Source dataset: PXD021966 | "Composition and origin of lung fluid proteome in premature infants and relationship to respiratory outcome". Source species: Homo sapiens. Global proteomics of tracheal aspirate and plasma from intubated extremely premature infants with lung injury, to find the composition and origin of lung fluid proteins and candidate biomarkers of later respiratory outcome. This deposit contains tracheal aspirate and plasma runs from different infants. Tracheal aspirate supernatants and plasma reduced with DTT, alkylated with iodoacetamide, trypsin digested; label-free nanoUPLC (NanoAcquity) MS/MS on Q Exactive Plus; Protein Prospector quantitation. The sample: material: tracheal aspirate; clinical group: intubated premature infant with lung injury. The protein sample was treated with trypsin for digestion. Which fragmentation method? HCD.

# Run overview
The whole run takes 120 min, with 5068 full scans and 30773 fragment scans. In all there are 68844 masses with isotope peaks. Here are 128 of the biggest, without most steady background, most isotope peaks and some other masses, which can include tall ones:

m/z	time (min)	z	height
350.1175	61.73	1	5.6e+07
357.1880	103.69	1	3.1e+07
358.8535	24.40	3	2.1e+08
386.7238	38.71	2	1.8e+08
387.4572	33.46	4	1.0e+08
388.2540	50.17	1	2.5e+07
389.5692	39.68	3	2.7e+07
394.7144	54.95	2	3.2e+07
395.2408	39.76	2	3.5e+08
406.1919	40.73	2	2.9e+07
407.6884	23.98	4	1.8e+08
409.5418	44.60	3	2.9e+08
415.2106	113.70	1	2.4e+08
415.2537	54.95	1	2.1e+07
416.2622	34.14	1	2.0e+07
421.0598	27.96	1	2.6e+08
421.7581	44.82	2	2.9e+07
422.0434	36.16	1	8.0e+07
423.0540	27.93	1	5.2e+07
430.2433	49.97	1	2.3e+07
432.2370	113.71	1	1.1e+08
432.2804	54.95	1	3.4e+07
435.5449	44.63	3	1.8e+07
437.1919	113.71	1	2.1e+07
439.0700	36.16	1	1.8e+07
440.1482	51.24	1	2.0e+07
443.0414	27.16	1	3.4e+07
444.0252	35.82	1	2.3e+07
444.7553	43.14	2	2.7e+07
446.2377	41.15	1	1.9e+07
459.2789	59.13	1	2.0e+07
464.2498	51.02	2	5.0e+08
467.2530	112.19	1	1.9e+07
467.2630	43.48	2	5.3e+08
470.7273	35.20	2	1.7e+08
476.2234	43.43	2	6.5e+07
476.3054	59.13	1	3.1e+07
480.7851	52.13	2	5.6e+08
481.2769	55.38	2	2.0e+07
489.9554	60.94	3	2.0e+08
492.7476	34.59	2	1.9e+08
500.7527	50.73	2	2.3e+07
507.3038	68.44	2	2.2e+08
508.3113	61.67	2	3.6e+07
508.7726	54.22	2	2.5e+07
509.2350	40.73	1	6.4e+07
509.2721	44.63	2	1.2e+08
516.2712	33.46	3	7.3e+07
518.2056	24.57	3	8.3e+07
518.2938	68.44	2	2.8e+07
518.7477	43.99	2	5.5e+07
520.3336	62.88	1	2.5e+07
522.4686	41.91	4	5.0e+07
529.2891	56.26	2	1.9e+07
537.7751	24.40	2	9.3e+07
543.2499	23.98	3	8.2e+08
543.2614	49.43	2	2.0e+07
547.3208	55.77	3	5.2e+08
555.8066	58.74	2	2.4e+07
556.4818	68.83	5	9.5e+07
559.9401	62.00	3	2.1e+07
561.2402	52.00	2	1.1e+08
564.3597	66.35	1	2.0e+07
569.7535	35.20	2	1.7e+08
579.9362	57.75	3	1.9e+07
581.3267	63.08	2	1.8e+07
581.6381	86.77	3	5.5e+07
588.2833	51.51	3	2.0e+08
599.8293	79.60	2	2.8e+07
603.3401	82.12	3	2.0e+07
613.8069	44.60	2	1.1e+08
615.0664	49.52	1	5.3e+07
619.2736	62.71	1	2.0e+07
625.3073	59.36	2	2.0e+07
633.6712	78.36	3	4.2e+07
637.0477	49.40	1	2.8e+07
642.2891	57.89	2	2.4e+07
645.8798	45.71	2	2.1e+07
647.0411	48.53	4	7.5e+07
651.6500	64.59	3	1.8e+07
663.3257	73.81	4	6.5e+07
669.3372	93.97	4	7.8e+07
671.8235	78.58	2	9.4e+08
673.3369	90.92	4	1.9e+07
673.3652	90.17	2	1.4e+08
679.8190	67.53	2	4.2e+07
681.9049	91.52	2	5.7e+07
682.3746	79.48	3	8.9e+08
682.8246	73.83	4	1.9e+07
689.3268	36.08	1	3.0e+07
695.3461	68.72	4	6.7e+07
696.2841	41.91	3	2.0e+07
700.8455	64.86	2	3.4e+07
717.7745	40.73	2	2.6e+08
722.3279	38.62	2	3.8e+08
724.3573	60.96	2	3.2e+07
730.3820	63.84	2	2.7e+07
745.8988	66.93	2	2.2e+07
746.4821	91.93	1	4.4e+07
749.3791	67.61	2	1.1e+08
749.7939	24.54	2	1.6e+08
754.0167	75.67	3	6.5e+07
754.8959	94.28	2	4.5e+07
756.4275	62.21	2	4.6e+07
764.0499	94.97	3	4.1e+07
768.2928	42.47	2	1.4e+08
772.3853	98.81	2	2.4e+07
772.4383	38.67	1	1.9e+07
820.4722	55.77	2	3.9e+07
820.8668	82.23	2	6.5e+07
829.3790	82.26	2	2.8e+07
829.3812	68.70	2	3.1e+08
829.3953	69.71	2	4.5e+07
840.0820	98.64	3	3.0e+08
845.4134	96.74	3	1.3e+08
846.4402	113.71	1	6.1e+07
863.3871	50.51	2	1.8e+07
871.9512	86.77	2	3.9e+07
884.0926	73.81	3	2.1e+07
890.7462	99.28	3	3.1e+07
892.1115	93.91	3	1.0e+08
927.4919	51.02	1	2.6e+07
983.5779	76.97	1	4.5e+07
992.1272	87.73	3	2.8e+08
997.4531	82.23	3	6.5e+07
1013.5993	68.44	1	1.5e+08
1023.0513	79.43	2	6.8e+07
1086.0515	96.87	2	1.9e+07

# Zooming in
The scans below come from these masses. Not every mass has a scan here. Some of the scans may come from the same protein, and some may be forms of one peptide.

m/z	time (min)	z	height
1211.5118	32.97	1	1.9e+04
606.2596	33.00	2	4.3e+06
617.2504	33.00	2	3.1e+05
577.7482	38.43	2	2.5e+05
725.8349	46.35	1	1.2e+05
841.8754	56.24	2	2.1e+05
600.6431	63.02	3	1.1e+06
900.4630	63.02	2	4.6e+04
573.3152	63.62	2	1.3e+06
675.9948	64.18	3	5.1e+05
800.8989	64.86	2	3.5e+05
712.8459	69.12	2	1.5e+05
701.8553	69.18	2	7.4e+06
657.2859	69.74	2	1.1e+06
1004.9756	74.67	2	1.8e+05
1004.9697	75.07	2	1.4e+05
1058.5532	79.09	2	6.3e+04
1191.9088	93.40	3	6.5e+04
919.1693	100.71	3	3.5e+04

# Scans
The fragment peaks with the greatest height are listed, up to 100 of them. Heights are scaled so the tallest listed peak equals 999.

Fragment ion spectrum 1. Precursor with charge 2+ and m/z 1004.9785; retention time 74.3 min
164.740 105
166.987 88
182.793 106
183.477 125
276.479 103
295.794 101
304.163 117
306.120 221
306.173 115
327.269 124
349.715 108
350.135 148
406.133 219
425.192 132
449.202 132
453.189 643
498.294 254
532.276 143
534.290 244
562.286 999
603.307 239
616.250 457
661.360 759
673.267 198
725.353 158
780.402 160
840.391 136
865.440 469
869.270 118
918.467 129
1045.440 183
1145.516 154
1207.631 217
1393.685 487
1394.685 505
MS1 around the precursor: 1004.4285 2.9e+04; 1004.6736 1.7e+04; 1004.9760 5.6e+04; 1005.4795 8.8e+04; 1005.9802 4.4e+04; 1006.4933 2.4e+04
Peptide call: (pyro)-QGHFYGETAAVYVAVEER
Reliability: 99%
Source protein: Polymeric immunoglobulin receptor (PIGR, P01833)
Assigned peaks: 304.16 = y2, 306.12 = b3, 350.14 = int YGE, 425.19 = a4, 453.19 = b4, 532.28 = y4, 603.31 = y5, 616.25 = b5, 673.27 = b6, 865.44 = y7, 1045.44 = b10, 1207.63 = y11, 1393.69 = y13, 1394.69 = y13 13C

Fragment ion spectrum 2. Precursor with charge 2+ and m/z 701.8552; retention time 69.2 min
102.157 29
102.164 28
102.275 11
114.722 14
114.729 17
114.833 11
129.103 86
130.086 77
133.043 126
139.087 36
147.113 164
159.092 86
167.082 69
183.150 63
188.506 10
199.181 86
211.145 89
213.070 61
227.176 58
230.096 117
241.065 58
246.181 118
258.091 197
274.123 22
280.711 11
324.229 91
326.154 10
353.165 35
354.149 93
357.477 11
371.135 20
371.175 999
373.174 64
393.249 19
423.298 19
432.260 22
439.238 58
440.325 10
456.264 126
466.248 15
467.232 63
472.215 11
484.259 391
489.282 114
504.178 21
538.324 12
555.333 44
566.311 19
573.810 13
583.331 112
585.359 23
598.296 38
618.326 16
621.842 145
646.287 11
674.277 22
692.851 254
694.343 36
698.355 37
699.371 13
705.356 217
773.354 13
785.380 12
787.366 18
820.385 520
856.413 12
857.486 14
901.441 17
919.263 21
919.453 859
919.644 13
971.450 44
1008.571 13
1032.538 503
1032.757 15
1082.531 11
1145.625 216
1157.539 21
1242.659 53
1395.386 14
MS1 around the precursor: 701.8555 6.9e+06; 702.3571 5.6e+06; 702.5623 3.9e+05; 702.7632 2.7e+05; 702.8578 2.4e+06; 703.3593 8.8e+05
Peptide call: C(cam)PLLVDSEGWVK
Reliability: 99%
Source protein: Polymeric immunoglobulin receptor (PIGR, P01833)
Assigned peaks: 129.10 = y1-H2O, 130.09 = y1-NH3, 133.04 = a1, 147.11 = y1, 159.09 = immonium W, 183.15 = int PL-CO, 199.18 = int LL-CO, 211.15 = int PL, 227.18 = int LL, 230.10 = a2, 246.18 = y2, 258.09 = b2, 324.23 = int PLL, 353.17 = b3-H2O, 371.18 = b3, 423.30 = int PLLV, 432.26 = y3, 456.26 = a4, 466.25 = b4-H2O, 484.26 = b4, 489.28 = y4, 538.32 = int PLLVD, 555.33 = a5, 583.33 = b5, 618.33 = y5, 621.84 = y11 2+, 692.85 = p-H2O 2+, 698.36 = b6, 705.36 = y6, 785.38 = b7, 820.39 = y7, 901.44 = y8-H2O, 919.45 = y8, 971.45 = b9, 1032.54 = y9, 1145.63 = y10, 1157.54 = b10

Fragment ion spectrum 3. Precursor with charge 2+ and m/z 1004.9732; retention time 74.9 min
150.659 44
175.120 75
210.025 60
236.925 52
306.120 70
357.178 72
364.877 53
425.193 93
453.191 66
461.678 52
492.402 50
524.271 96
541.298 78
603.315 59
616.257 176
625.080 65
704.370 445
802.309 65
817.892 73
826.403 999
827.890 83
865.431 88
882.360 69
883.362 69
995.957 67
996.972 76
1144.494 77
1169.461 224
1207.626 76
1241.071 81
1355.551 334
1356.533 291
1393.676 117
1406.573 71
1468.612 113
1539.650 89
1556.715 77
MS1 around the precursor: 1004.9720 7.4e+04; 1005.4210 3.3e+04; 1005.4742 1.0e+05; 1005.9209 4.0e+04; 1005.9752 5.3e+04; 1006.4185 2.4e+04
Peptide call: Q(-nh3)GHFYGETAAVYVAVEER
Reliability: 35%
Competing matches: something else [65%]
Source protein: Polymeric immunoglobulin receptor (PIGR, P01833), if the peptide is right
Assigned peaks: 175.12 = y1, 306.12 = b3, 425.19 = a4, 453.19 = b4, 603.32 = y5, 616.26 = b5, 802.31 = b7, 865.43 = y7, 995.96 = p-H2O 2+, 1144.49 = b11, 1207.63 = y11, 1393.68 = y13

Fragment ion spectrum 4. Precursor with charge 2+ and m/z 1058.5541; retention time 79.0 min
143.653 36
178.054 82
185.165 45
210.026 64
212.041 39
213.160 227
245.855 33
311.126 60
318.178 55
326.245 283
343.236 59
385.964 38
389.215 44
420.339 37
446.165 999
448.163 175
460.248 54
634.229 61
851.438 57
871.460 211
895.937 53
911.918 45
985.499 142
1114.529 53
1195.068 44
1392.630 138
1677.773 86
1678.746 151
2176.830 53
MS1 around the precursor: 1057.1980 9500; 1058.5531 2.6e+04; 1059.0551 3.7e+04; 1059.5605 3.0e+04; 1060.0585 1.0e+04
Peptide call: IVLIGDLDYENPSNLAAGNK
Reliability: 99%
Source protein: Cadherin-related family member 3 (CDHR3, Q6ZTQ4)
Assigned peaks: 185.17 = a2, 213.16 = b2, 318.18 = y3, 326.25 = b3, 389.22 = y4, 460.25 = y5, 871.46 = y9, 895.94 = y17 2+, 985.50 = y10, 1114.53 = y11, 1392.63 = y13, 1677.77 = y16

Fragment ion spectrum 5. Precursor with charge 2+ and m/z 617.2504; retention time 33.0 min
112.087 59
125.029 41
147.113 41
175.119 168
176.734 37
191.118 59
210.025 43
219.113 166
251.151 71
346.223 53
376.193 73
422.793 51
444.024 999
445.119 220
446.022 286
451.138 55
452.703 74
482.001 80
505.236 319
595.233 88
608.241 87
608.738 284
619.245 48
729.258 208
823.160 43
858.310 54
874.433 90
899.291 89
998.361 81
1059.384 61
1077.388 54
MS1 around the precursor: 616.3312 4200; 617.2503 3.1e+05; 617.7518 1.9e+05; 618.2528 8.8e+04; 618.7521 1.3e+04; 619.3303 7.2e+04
Peptide call: AFVNC(cam)DENSR with a sodium ion in place of a proton (+21.982 Da); the site is not settled
Reliability: 40%
Competing matches: something else [60%]
Source protein: Polymeric immunoglobulin receptor (PIGR, P01833), if the peptide is right
Assigned peaks: 112.09 = immonium R-NH3, 175.12 = y1, 191.12 = a2, 219.11 = b2, 376.19 = y3, 505.24 = y4, 608.24 = p-H2O 2+, 608.74 = p-NH3 2+, 729.26 = b6, 858.31 = b7, 899.29 = y7-NH3, 998.36 = y8-NH3, 1059.38 = b9

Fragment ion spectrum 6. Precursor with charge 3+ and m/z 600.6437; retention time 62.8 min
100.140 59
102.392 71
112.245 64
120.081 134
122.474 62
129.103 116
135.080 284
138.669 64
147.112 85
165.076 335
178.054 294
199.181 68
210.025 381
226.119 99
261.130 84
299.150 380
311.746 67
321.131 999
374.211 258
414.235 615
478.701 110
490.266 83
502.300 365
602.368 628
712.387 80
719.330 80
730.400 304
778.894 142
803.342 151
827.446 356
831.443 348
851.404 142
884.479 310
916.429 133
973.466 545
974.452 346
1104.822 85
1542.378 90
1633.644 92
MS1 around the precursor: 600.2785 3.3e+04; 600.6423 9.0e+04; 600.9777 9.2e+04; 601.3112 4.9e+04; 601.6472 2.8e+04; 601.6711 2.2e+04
Peptide call: GSVTFHCALGPEVANVAK
Reliability: 90%
Source protein: Polymeric immunoglobulin receptor (PIGR, P01833)
Assigned peaks: 120.08 = immonium F, 129.10 = y1-H2O, 147.11 = y1, 226.12 = b3-H2O, 414.24 = y8 2+, 502.30 = y5, 712.39 = y7-H2O, 730.40 = y7, 778.89 = y15 2+, 803.34 = b8, 827.45 = y8, 884.48 = y9, 916.43 = b9, 973.47 = b10

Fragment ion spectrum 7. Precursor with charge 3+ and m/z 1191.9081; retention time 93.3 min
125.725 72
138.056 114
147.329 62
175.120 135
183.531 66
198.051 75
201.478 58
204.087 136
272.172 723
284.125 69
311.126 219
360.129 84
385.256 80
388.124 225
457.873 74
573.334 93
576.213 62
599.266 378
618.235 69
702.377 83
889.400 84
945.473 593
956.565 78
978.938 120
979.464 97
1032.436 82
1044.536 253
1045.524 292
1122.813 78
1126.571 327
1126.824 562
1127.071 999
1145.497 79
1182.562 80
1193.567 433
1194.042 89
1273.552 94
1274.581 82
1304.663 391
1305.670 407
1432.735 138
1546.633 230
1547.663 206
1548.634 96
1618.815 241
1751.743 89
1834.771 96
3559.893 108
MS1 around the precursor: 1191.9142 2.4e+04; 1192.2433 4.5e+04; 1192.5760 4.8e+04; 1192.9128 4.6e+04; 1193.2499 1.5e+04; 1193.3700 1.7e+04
Peptide call: YLCGAHSDGQLQEGSPIQAWQLFVNEESTIPR
Reliability: 90%
Source protein: Polymeric immunoglobulin receptor (PIGR, P01833)
Assigned peaks: 175.12 = y1, 272.17 = y2, 385.26 = y3, 573.33 = y5, 702.38 = y6, 945.47 = y8, 1032.44 = b10, 1044.54 = y9, 1145.50 = b11, 1273.55 = b12, 1304.66 = y11, 1305.67 = y11 13C, 1432.74 = y12, 1546.63 = b15, 1618.82 = y13

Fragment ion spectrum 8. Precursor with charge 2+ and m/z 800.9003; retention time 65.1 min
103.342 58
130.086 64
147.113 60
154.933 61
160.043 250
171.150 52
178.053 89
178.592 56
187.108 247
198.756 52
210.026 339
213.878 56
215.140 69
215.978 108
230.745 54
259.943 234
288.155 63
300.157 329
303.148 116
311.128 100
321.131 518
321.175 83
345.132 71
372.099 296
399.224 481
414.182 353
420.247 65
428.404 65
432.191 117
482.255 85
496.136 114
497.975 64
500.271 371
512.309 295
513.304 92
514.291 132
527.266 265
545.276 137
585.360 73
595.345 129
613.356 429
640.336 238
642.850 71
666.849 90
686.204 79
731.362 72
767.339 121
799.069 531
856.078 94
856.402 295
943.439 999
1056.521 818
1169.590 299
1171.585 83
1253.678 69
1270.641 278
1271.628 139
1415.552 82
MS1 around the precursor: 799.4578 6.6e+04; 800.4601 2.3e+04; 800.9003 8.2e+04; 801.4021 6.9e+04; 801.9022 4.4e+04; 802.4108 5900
Peptide call: GC(cam)ITLISSEGYVSSK
Reliability: 99%
Source protein: Polymeric immunoglobulin receptor (PIGR, P01833)
Assigned peaks: 130.09 = y1-NH3, 147.11 = y1, 288.16 = int ISS, 303.15 = a3, 321.18 = y3, 414.18 = b4-H2O, 420.25 = y4, 432.19 = b4, 527.27 = b5-H2O, 545.28 = b5, 640.34 = y6, 856.40 = y8, 943.44 = y9, 1056.52 = y10, 1169.59 = y11, 1270.64 = y12

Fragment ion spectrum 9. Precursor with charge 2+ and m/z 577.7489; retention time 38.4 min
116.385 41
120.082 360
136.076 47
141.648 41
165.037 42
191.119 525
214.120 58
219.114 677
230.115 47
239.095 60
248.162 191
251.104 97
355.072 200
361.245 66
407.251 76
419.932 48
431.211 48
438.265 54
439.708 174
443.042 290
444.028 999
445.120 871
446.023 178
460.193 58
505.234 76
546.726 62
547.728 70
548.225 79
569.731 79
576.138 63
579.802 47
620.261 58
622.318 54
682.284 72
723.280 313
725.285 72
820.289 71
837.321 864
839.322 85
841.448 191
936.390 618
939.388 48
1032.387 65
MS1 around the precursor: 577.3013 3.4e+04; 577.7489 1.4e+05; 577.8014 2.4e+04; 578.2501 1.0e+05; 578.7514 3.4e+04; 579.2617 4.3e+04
Peptide call: AFVNCDENSR
Reliability: 99%
Source protein: Polymeric immunoglobulin receptor (PIGR, P01833)
Assigned peaks: 120.08 = immonium F, 191.12 = a2, 214.12 = int VN, 219.11 = b2, 505.23 = y4, 620.26 = y5, 723.28 = y6, 820.29 = y7-NH3, 837.32 = y7, 936.39 = y8

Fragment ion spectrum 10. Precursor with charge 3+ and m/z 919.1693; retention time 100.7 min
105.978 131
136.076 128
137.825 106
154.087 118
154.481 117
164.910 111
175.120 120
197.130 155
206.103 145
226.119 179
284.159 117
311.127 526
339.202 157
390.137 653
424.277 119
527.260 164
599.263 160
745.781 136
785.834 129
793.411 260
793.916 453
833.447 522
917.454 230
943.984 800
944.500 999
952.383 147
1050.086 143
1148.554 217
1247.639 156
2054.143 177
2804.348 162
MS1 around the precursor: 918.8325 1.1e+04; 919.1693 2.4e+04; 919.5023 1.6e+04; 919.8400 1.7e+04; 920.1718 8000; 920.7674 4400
Peptide call: LSASLSPVIPGFPQIVNSNPLTEAFR with an M+1 precursor
Reliability: 90%
Source protein: Cadherin-related family member 3 (CDHR3, Q6ZTQ4)
Assigned peaks: 175.12 = y1, 284.16 = int SPV, 339.20 = int PQI, 527.26 = int PGFPQ, 793.41 = y14 2+, 793.92 = y14 2+ 13C, 833.45 = y7, 943.98 = y17 2+, 1050.09 = y19 2+, 1148.55 = y10, 1247.64 = y11

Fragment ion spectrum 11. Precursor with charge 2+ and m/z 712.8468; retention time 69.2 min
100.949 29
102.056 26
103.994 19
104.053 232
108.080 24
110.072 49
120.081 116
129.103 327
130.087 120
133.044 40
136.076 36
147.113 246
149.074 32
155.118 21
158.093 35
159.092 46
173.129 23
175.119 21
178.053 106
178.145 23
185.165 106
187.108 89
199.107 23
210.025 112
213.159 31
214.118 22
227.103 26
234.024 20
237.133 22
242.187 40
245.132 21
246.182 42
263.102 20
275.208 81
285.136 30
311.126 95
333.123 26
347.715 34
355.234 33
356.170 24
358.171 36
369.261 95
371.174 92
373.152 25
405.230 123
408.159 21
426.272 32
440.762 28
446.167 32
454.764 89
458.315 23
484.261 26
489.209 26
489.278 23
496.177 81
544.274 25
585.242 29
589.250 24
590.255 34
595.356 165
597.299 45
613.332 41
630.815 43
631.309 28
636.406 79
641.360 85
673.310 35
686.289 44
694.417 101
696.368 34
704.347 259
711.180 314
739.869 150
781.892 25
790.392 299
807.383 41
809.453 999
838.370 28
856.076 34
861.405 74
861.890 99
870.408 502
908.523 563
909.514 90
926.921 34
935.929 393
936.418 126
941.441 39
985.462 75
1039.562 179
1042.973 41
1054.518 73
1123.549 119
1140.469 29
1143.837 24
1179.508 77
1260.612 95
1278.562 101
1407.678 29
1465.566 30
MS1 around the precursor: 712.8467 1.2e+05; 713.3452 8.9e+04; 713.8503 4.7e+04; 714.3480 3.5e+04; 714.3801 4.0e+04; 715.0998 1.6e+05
Peptide call: no peptide assigned

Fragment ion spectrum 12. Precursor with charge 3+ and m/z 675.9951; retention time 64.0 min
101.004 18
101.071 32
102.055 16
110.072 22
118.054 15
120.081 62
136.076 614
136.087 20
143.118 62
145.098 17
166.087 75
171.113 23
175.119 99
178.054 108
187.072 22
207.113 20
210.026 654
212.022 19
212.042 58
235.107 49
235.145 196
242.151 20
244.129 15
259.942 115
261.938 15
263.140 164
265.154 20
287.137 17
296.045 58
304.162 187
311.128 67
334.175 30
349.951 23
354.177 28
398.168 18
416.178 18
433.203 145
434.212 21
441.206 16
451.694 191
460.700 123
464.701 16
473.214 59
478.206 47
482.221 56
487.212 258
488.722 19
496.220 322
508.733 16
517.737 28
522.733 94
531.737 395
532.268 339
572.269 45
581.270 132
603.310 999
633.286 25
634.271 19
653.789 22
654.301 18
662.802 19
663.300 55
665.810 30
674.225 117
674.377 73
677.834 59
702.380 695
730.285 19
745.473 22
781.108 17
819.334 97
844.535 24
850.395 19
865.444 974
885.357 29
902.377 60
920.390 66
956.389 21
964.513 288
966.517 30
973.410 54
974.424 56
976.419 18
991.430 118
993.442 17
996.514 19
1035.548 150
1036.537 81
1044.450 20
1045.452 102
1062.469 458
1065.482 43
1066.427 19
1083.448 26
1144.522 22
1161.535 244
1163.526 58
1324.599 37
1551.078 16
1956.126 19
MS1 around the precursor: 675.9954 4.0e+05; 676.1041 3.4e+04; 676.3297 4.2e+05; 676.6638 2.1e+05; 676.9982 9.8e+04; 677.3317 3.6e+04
Compared with scan 1, this peptide measures about 17.02 Da heavier. Shared peaks include scan 1's y2, y4, y5 and y7. Moved by the same mass: scan 1's b10 to 1062.47.
Peptide call: QGHFYGETAAVYVAVEER
Reliability: 99%
Source protein: Polymeric immunoglobulin receptor (PIGR, P01833)
Assigned peaks: 101.07 = a1, 102.06 = immonium E, 110.07 = immonium H, 120.08 = immonium F, 136.08 = immonium Y, 143.12 = int AV-CO, 171.11 = int AV, 175.12 = y1, 187.07 = int GE, 235.15 = int VY-CO, 242.15 = int AAV, 244.13 = int TAA, 263.14 = int VY, 287.14 = y2-NH3, 304.16 = y2, 334.18 = int AVY, 416.18 = y3-NH3, 433.20 = y3, 451.69 = b8-H2O 2+, 460.70 = b8 2+, 487.21 = b9-H2O 2+, 496.22 = b9 2+, 522.73 = b10-H2O 2+, 531.74 = b10 2+, 532.27 = y4, 572.27 = b11-H2O 2+, 581.27 = b11 2+, 603.31 = y5, 662.80 = b12 2+, 702.38 = y6, 865.44 = y7, 902.38 = b8-H2O, 920.39 = b8, 964.51 = y8, 973.41 = b9-H2O, 991.43 = b9, 1035.55 = y9, 1044.45 = b10-H2O, 1062.47 = b10, 1161.54 = b11, 1324.60 = b12

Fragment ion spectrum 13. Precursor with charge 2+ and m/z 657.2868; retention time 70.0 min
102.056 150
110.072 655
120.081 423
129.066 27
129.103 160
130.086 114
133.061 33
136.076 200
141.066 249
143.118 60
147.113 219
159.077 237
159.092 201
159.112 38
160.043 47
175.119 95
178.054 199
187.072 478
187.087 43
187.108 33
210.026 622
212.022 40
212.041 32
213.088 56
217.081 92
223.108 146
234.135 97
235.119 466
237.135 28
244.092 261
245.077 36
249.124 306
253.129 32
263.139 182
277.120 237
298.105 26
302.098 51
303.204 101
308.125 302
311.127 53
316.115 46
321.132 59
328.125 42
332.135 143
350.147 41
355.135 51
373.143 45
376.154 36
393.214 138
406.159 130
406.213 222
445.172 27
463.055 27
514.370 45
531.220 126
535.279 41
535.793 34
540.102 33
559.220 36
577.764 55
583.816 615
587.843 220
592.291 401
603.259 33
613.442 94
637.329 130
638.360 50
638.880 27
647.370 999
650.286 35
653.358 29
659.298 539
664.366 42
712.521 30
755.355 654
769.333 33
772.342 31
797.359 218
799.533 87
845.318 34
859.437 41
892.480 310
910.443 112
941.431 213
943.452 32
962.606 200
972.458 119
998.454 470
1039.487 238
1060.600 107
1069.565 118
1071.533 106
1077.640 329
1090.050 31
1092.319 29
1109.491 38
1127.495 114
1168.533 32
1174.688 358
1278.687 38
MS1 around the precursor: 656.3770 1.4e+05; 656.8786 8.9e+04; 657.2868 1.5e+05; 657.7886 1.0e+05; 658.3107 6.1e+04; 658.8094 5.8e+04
Peptide call: ADEGWYWCGVK
Reliability: 99%
Source protein: Polymeric immunoglobulin receptor (PIGR, P01833)
Assigned peaks: 102.06 = immonium E, 129.10 = y1-H2O, 130.09 = y1-NH3, 136.08 = immonium Y, 147.11 = y1, 159.08 = a2, 159.09 = immonium W, 187.07 = b2, 298.11 = b3-H2O, 302.10 = int DEG, 303.20 = y3, 316.12 = b3, 406.21 = y4, 531.22 = a5, 559.22 = b5, 592.29 = y5, 755.36 = y6, 941.43 = y7, 998.45 = y8, 1109.49 = y9-H2O, 1127.50 = y9

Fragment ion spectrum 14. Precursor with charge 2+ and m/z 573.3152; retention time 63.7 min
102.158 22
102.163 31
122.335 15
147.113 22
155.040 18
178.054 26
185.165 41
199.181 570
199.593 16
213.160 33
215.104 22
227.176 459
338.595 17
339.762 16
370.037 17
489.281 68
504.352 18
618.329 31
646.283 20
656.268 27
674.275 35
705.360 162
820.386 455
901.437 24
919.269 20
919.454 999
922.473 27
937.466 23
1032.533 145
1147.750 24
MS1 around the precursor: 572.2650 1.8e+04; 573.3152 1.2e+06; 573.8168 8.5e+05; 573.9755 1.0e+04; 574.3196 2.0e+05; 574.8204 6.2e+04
Against scan 2, this peptide measures about 257.08 Da lighter. Recurring here: scan 2's y1, y4, y5, y6, y7, y8 and y9. Shifted by that mass: scan 2's b4 to 227.18 (b2 here).
Peptide call: LLVDSEGWVK
Reliability: 99%
Source protein: Polymeric immunoglobulin receptor (PIGR, P01833)
Assigned peaks: 147.11 = y1, 185.17 = int LV-CO, 199.18 = a2, 213.16 = int LV, 215.10 = int VD, 227.18 = b2, 489.28 = y4, 618.33 = y5, 705.36 = y6, 820.39 = y7, 901.44 = y8-H2O, 919.45 = y8, 1032.53 = y9

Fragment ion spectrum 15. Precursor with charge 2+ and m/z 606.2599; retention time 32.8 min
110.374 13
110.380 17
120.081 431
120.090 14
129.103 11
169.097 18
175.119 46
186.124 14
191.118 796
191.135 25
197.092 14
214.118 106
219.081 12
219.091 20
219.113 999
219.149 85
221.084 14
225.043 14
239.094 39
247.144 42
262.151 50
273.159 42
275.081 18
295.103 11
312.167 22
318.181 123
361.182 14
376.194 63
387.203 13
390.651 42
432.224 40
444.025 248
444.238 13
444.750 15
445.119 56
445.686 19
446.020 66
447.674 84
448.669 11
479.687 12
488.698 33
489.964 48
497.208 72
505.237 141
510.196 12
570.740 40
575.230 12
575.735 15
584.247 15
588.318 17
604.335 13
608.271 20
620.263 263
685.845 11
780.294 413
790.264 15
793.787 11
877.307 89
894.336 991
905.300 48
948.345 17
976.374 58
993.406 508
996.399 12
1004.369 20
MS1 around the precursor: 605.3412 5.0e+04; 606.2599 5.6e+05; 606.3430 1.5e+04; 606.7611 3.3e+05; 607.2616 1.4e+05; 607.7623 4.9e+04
Relative to scan 9, the neutral mass is about 57.02 Da heavier. Recurring here: that scan's b2, y4 and y5. Moved by the same mass: scan 9's y6 to 780.29, y7 to 894.34, y8 to 993.41.
Peptide call: AFVNC(cam)DENSR
Reliability: 99%
Source protein: Polymeric immunoglobulin receptor (PIGR, P01833)
Assigned peaks: 120.08 = immonium F, 175.12 = y1, 186.12 = int VN-CO, 191.12 = a2, 214.12 = int VN, 219.11 = b2, 219.15 = int FV-CO, 247.14 = int FV, 262.15 = y2, 275.08 = int NC(cam), 318.18 = b3, 376.19 = y3, 390.65 = y6 2+, 432.22 = b4, 447.67 = y7 2+, 497.21 = y8 2+, 505.24 = y4, 570.74 = y9 2+, 575.23 = b5-NH3, 620.26 = y5, 780.29 = y6, 877.31 = y7-NH3, 894.34 = y7, 976.37 = y8-NH3, 993.41 = y8

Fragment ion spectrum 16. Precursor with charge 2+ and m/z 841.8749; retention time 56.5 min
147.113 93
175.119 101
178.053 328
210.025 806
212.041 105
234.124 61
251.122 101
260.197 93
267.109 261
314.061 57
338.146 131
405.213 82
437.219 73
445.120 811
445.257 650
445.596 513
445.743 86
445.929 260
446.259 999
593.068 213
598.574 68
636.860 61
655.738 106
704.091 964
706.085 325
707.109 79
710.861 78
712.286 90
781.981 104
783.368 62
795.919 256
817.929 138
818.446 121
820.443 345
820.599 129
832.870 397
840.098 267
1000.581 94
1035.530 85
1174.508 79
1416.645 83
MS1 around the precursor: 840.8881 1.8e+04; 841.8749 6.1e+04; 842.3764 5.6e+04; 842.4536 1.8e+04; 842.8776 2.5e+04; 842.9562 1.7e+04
Peptide call: EHAVEGDC(cam)DFQLLK and a sodium ion in place of a proton (+21.982 Da), position not fixed by the fragments
Reliability: 35%
Competing matches: something else [65%]
Source protein: Alpha-2-HS-glycoprotein (AHSG, P02765), if the peptide is right
Assigned peaks: 147.11 = y1, 260.20 = y2, 267.11 = b2, 338.15 = b3, 437.22 = b4, 655.74 = b11 2+, 712.29 = b12 2+, 832.87 = p-H2O 2+, 1416.65 = y12

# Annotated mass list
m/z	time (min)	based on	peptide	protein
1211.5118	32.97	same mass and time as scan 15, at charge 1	AFVNC(cam)DENSR	PIGR
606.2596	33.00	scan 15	AFVNC(cam)DENSR	PIGR
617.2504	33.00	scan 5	AFVNC(cam)DENSR plus a sodium ion in place of a proton (+21.982 Da), site not determined (only a guess)	PIGR, if the peptide is right
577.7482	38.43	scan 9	AFVNCDENSR	PIGR
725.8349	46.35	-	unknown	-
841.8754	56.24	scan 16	EHAVEGDC(cam)DFQLLK plus a sodium ion in place of a proton (+21.982 Da), site not determined (only a guess)	AHSG, if the peptide is right
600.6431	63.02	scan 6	GSVTFHCALGPEVANVAK	PIGR
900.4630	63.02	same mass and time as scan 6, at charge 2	GSVTFHCALGPEVANVAK	PIGR
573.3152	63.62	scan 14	LLVDSEGWVK	PIGR
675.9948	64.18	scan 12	QGHFYGETAAVYVAVEER	PIGR
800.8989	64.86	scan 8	GC(cam)ITLISSEGYVSSK	PIGR
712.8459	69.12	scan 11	unknown	-
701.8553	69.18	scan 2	C(cam)PLLVDSEGWVK	PIGR
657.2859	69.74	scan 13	ADEGWYWCGVK	PIGR
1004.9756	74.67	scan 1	(pyro)-QGHFYGETAAVYVAVEER	PIGR
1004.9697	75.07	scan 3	Q(-nh3)GHFYGETAAVYVAVEER (only a guess)	PIGR, if the peptide is right
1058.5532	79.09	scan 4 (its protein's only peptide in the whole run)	IVLIGDLDYENPSNLAAGNK	CDHR3 (rests on one peptide)
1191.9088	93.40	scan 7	YLCGAHSDGQLQEGSPIQAWQLFVNEESTIPR	PIGR
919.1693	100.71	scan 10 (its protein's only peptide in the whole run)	LSASLSPVIPGFPQIVNSNPLTEAFR with an M+1 precursor	CDHR3 (rests on one peptide)

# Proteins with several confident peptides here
- Scans 1, 2, 6, 7, 8, 9, 12, 13, 14 and 15: 8 peptides of Polymeric immunoglobulin receptor (PIGR, P01833). These scans cover residues 63-77, 251-268, 323-354, 395-406, 516-525 and 537-565 of its 764 residues. Scans 3 and 5 may belong here too.
- Scans 4 and 10: 2 peptides of Cadherin-related family member 3 (CDHR3, Q6ZTQ4). These scans cover residues 48-73 and 407-426 of its 885 residues.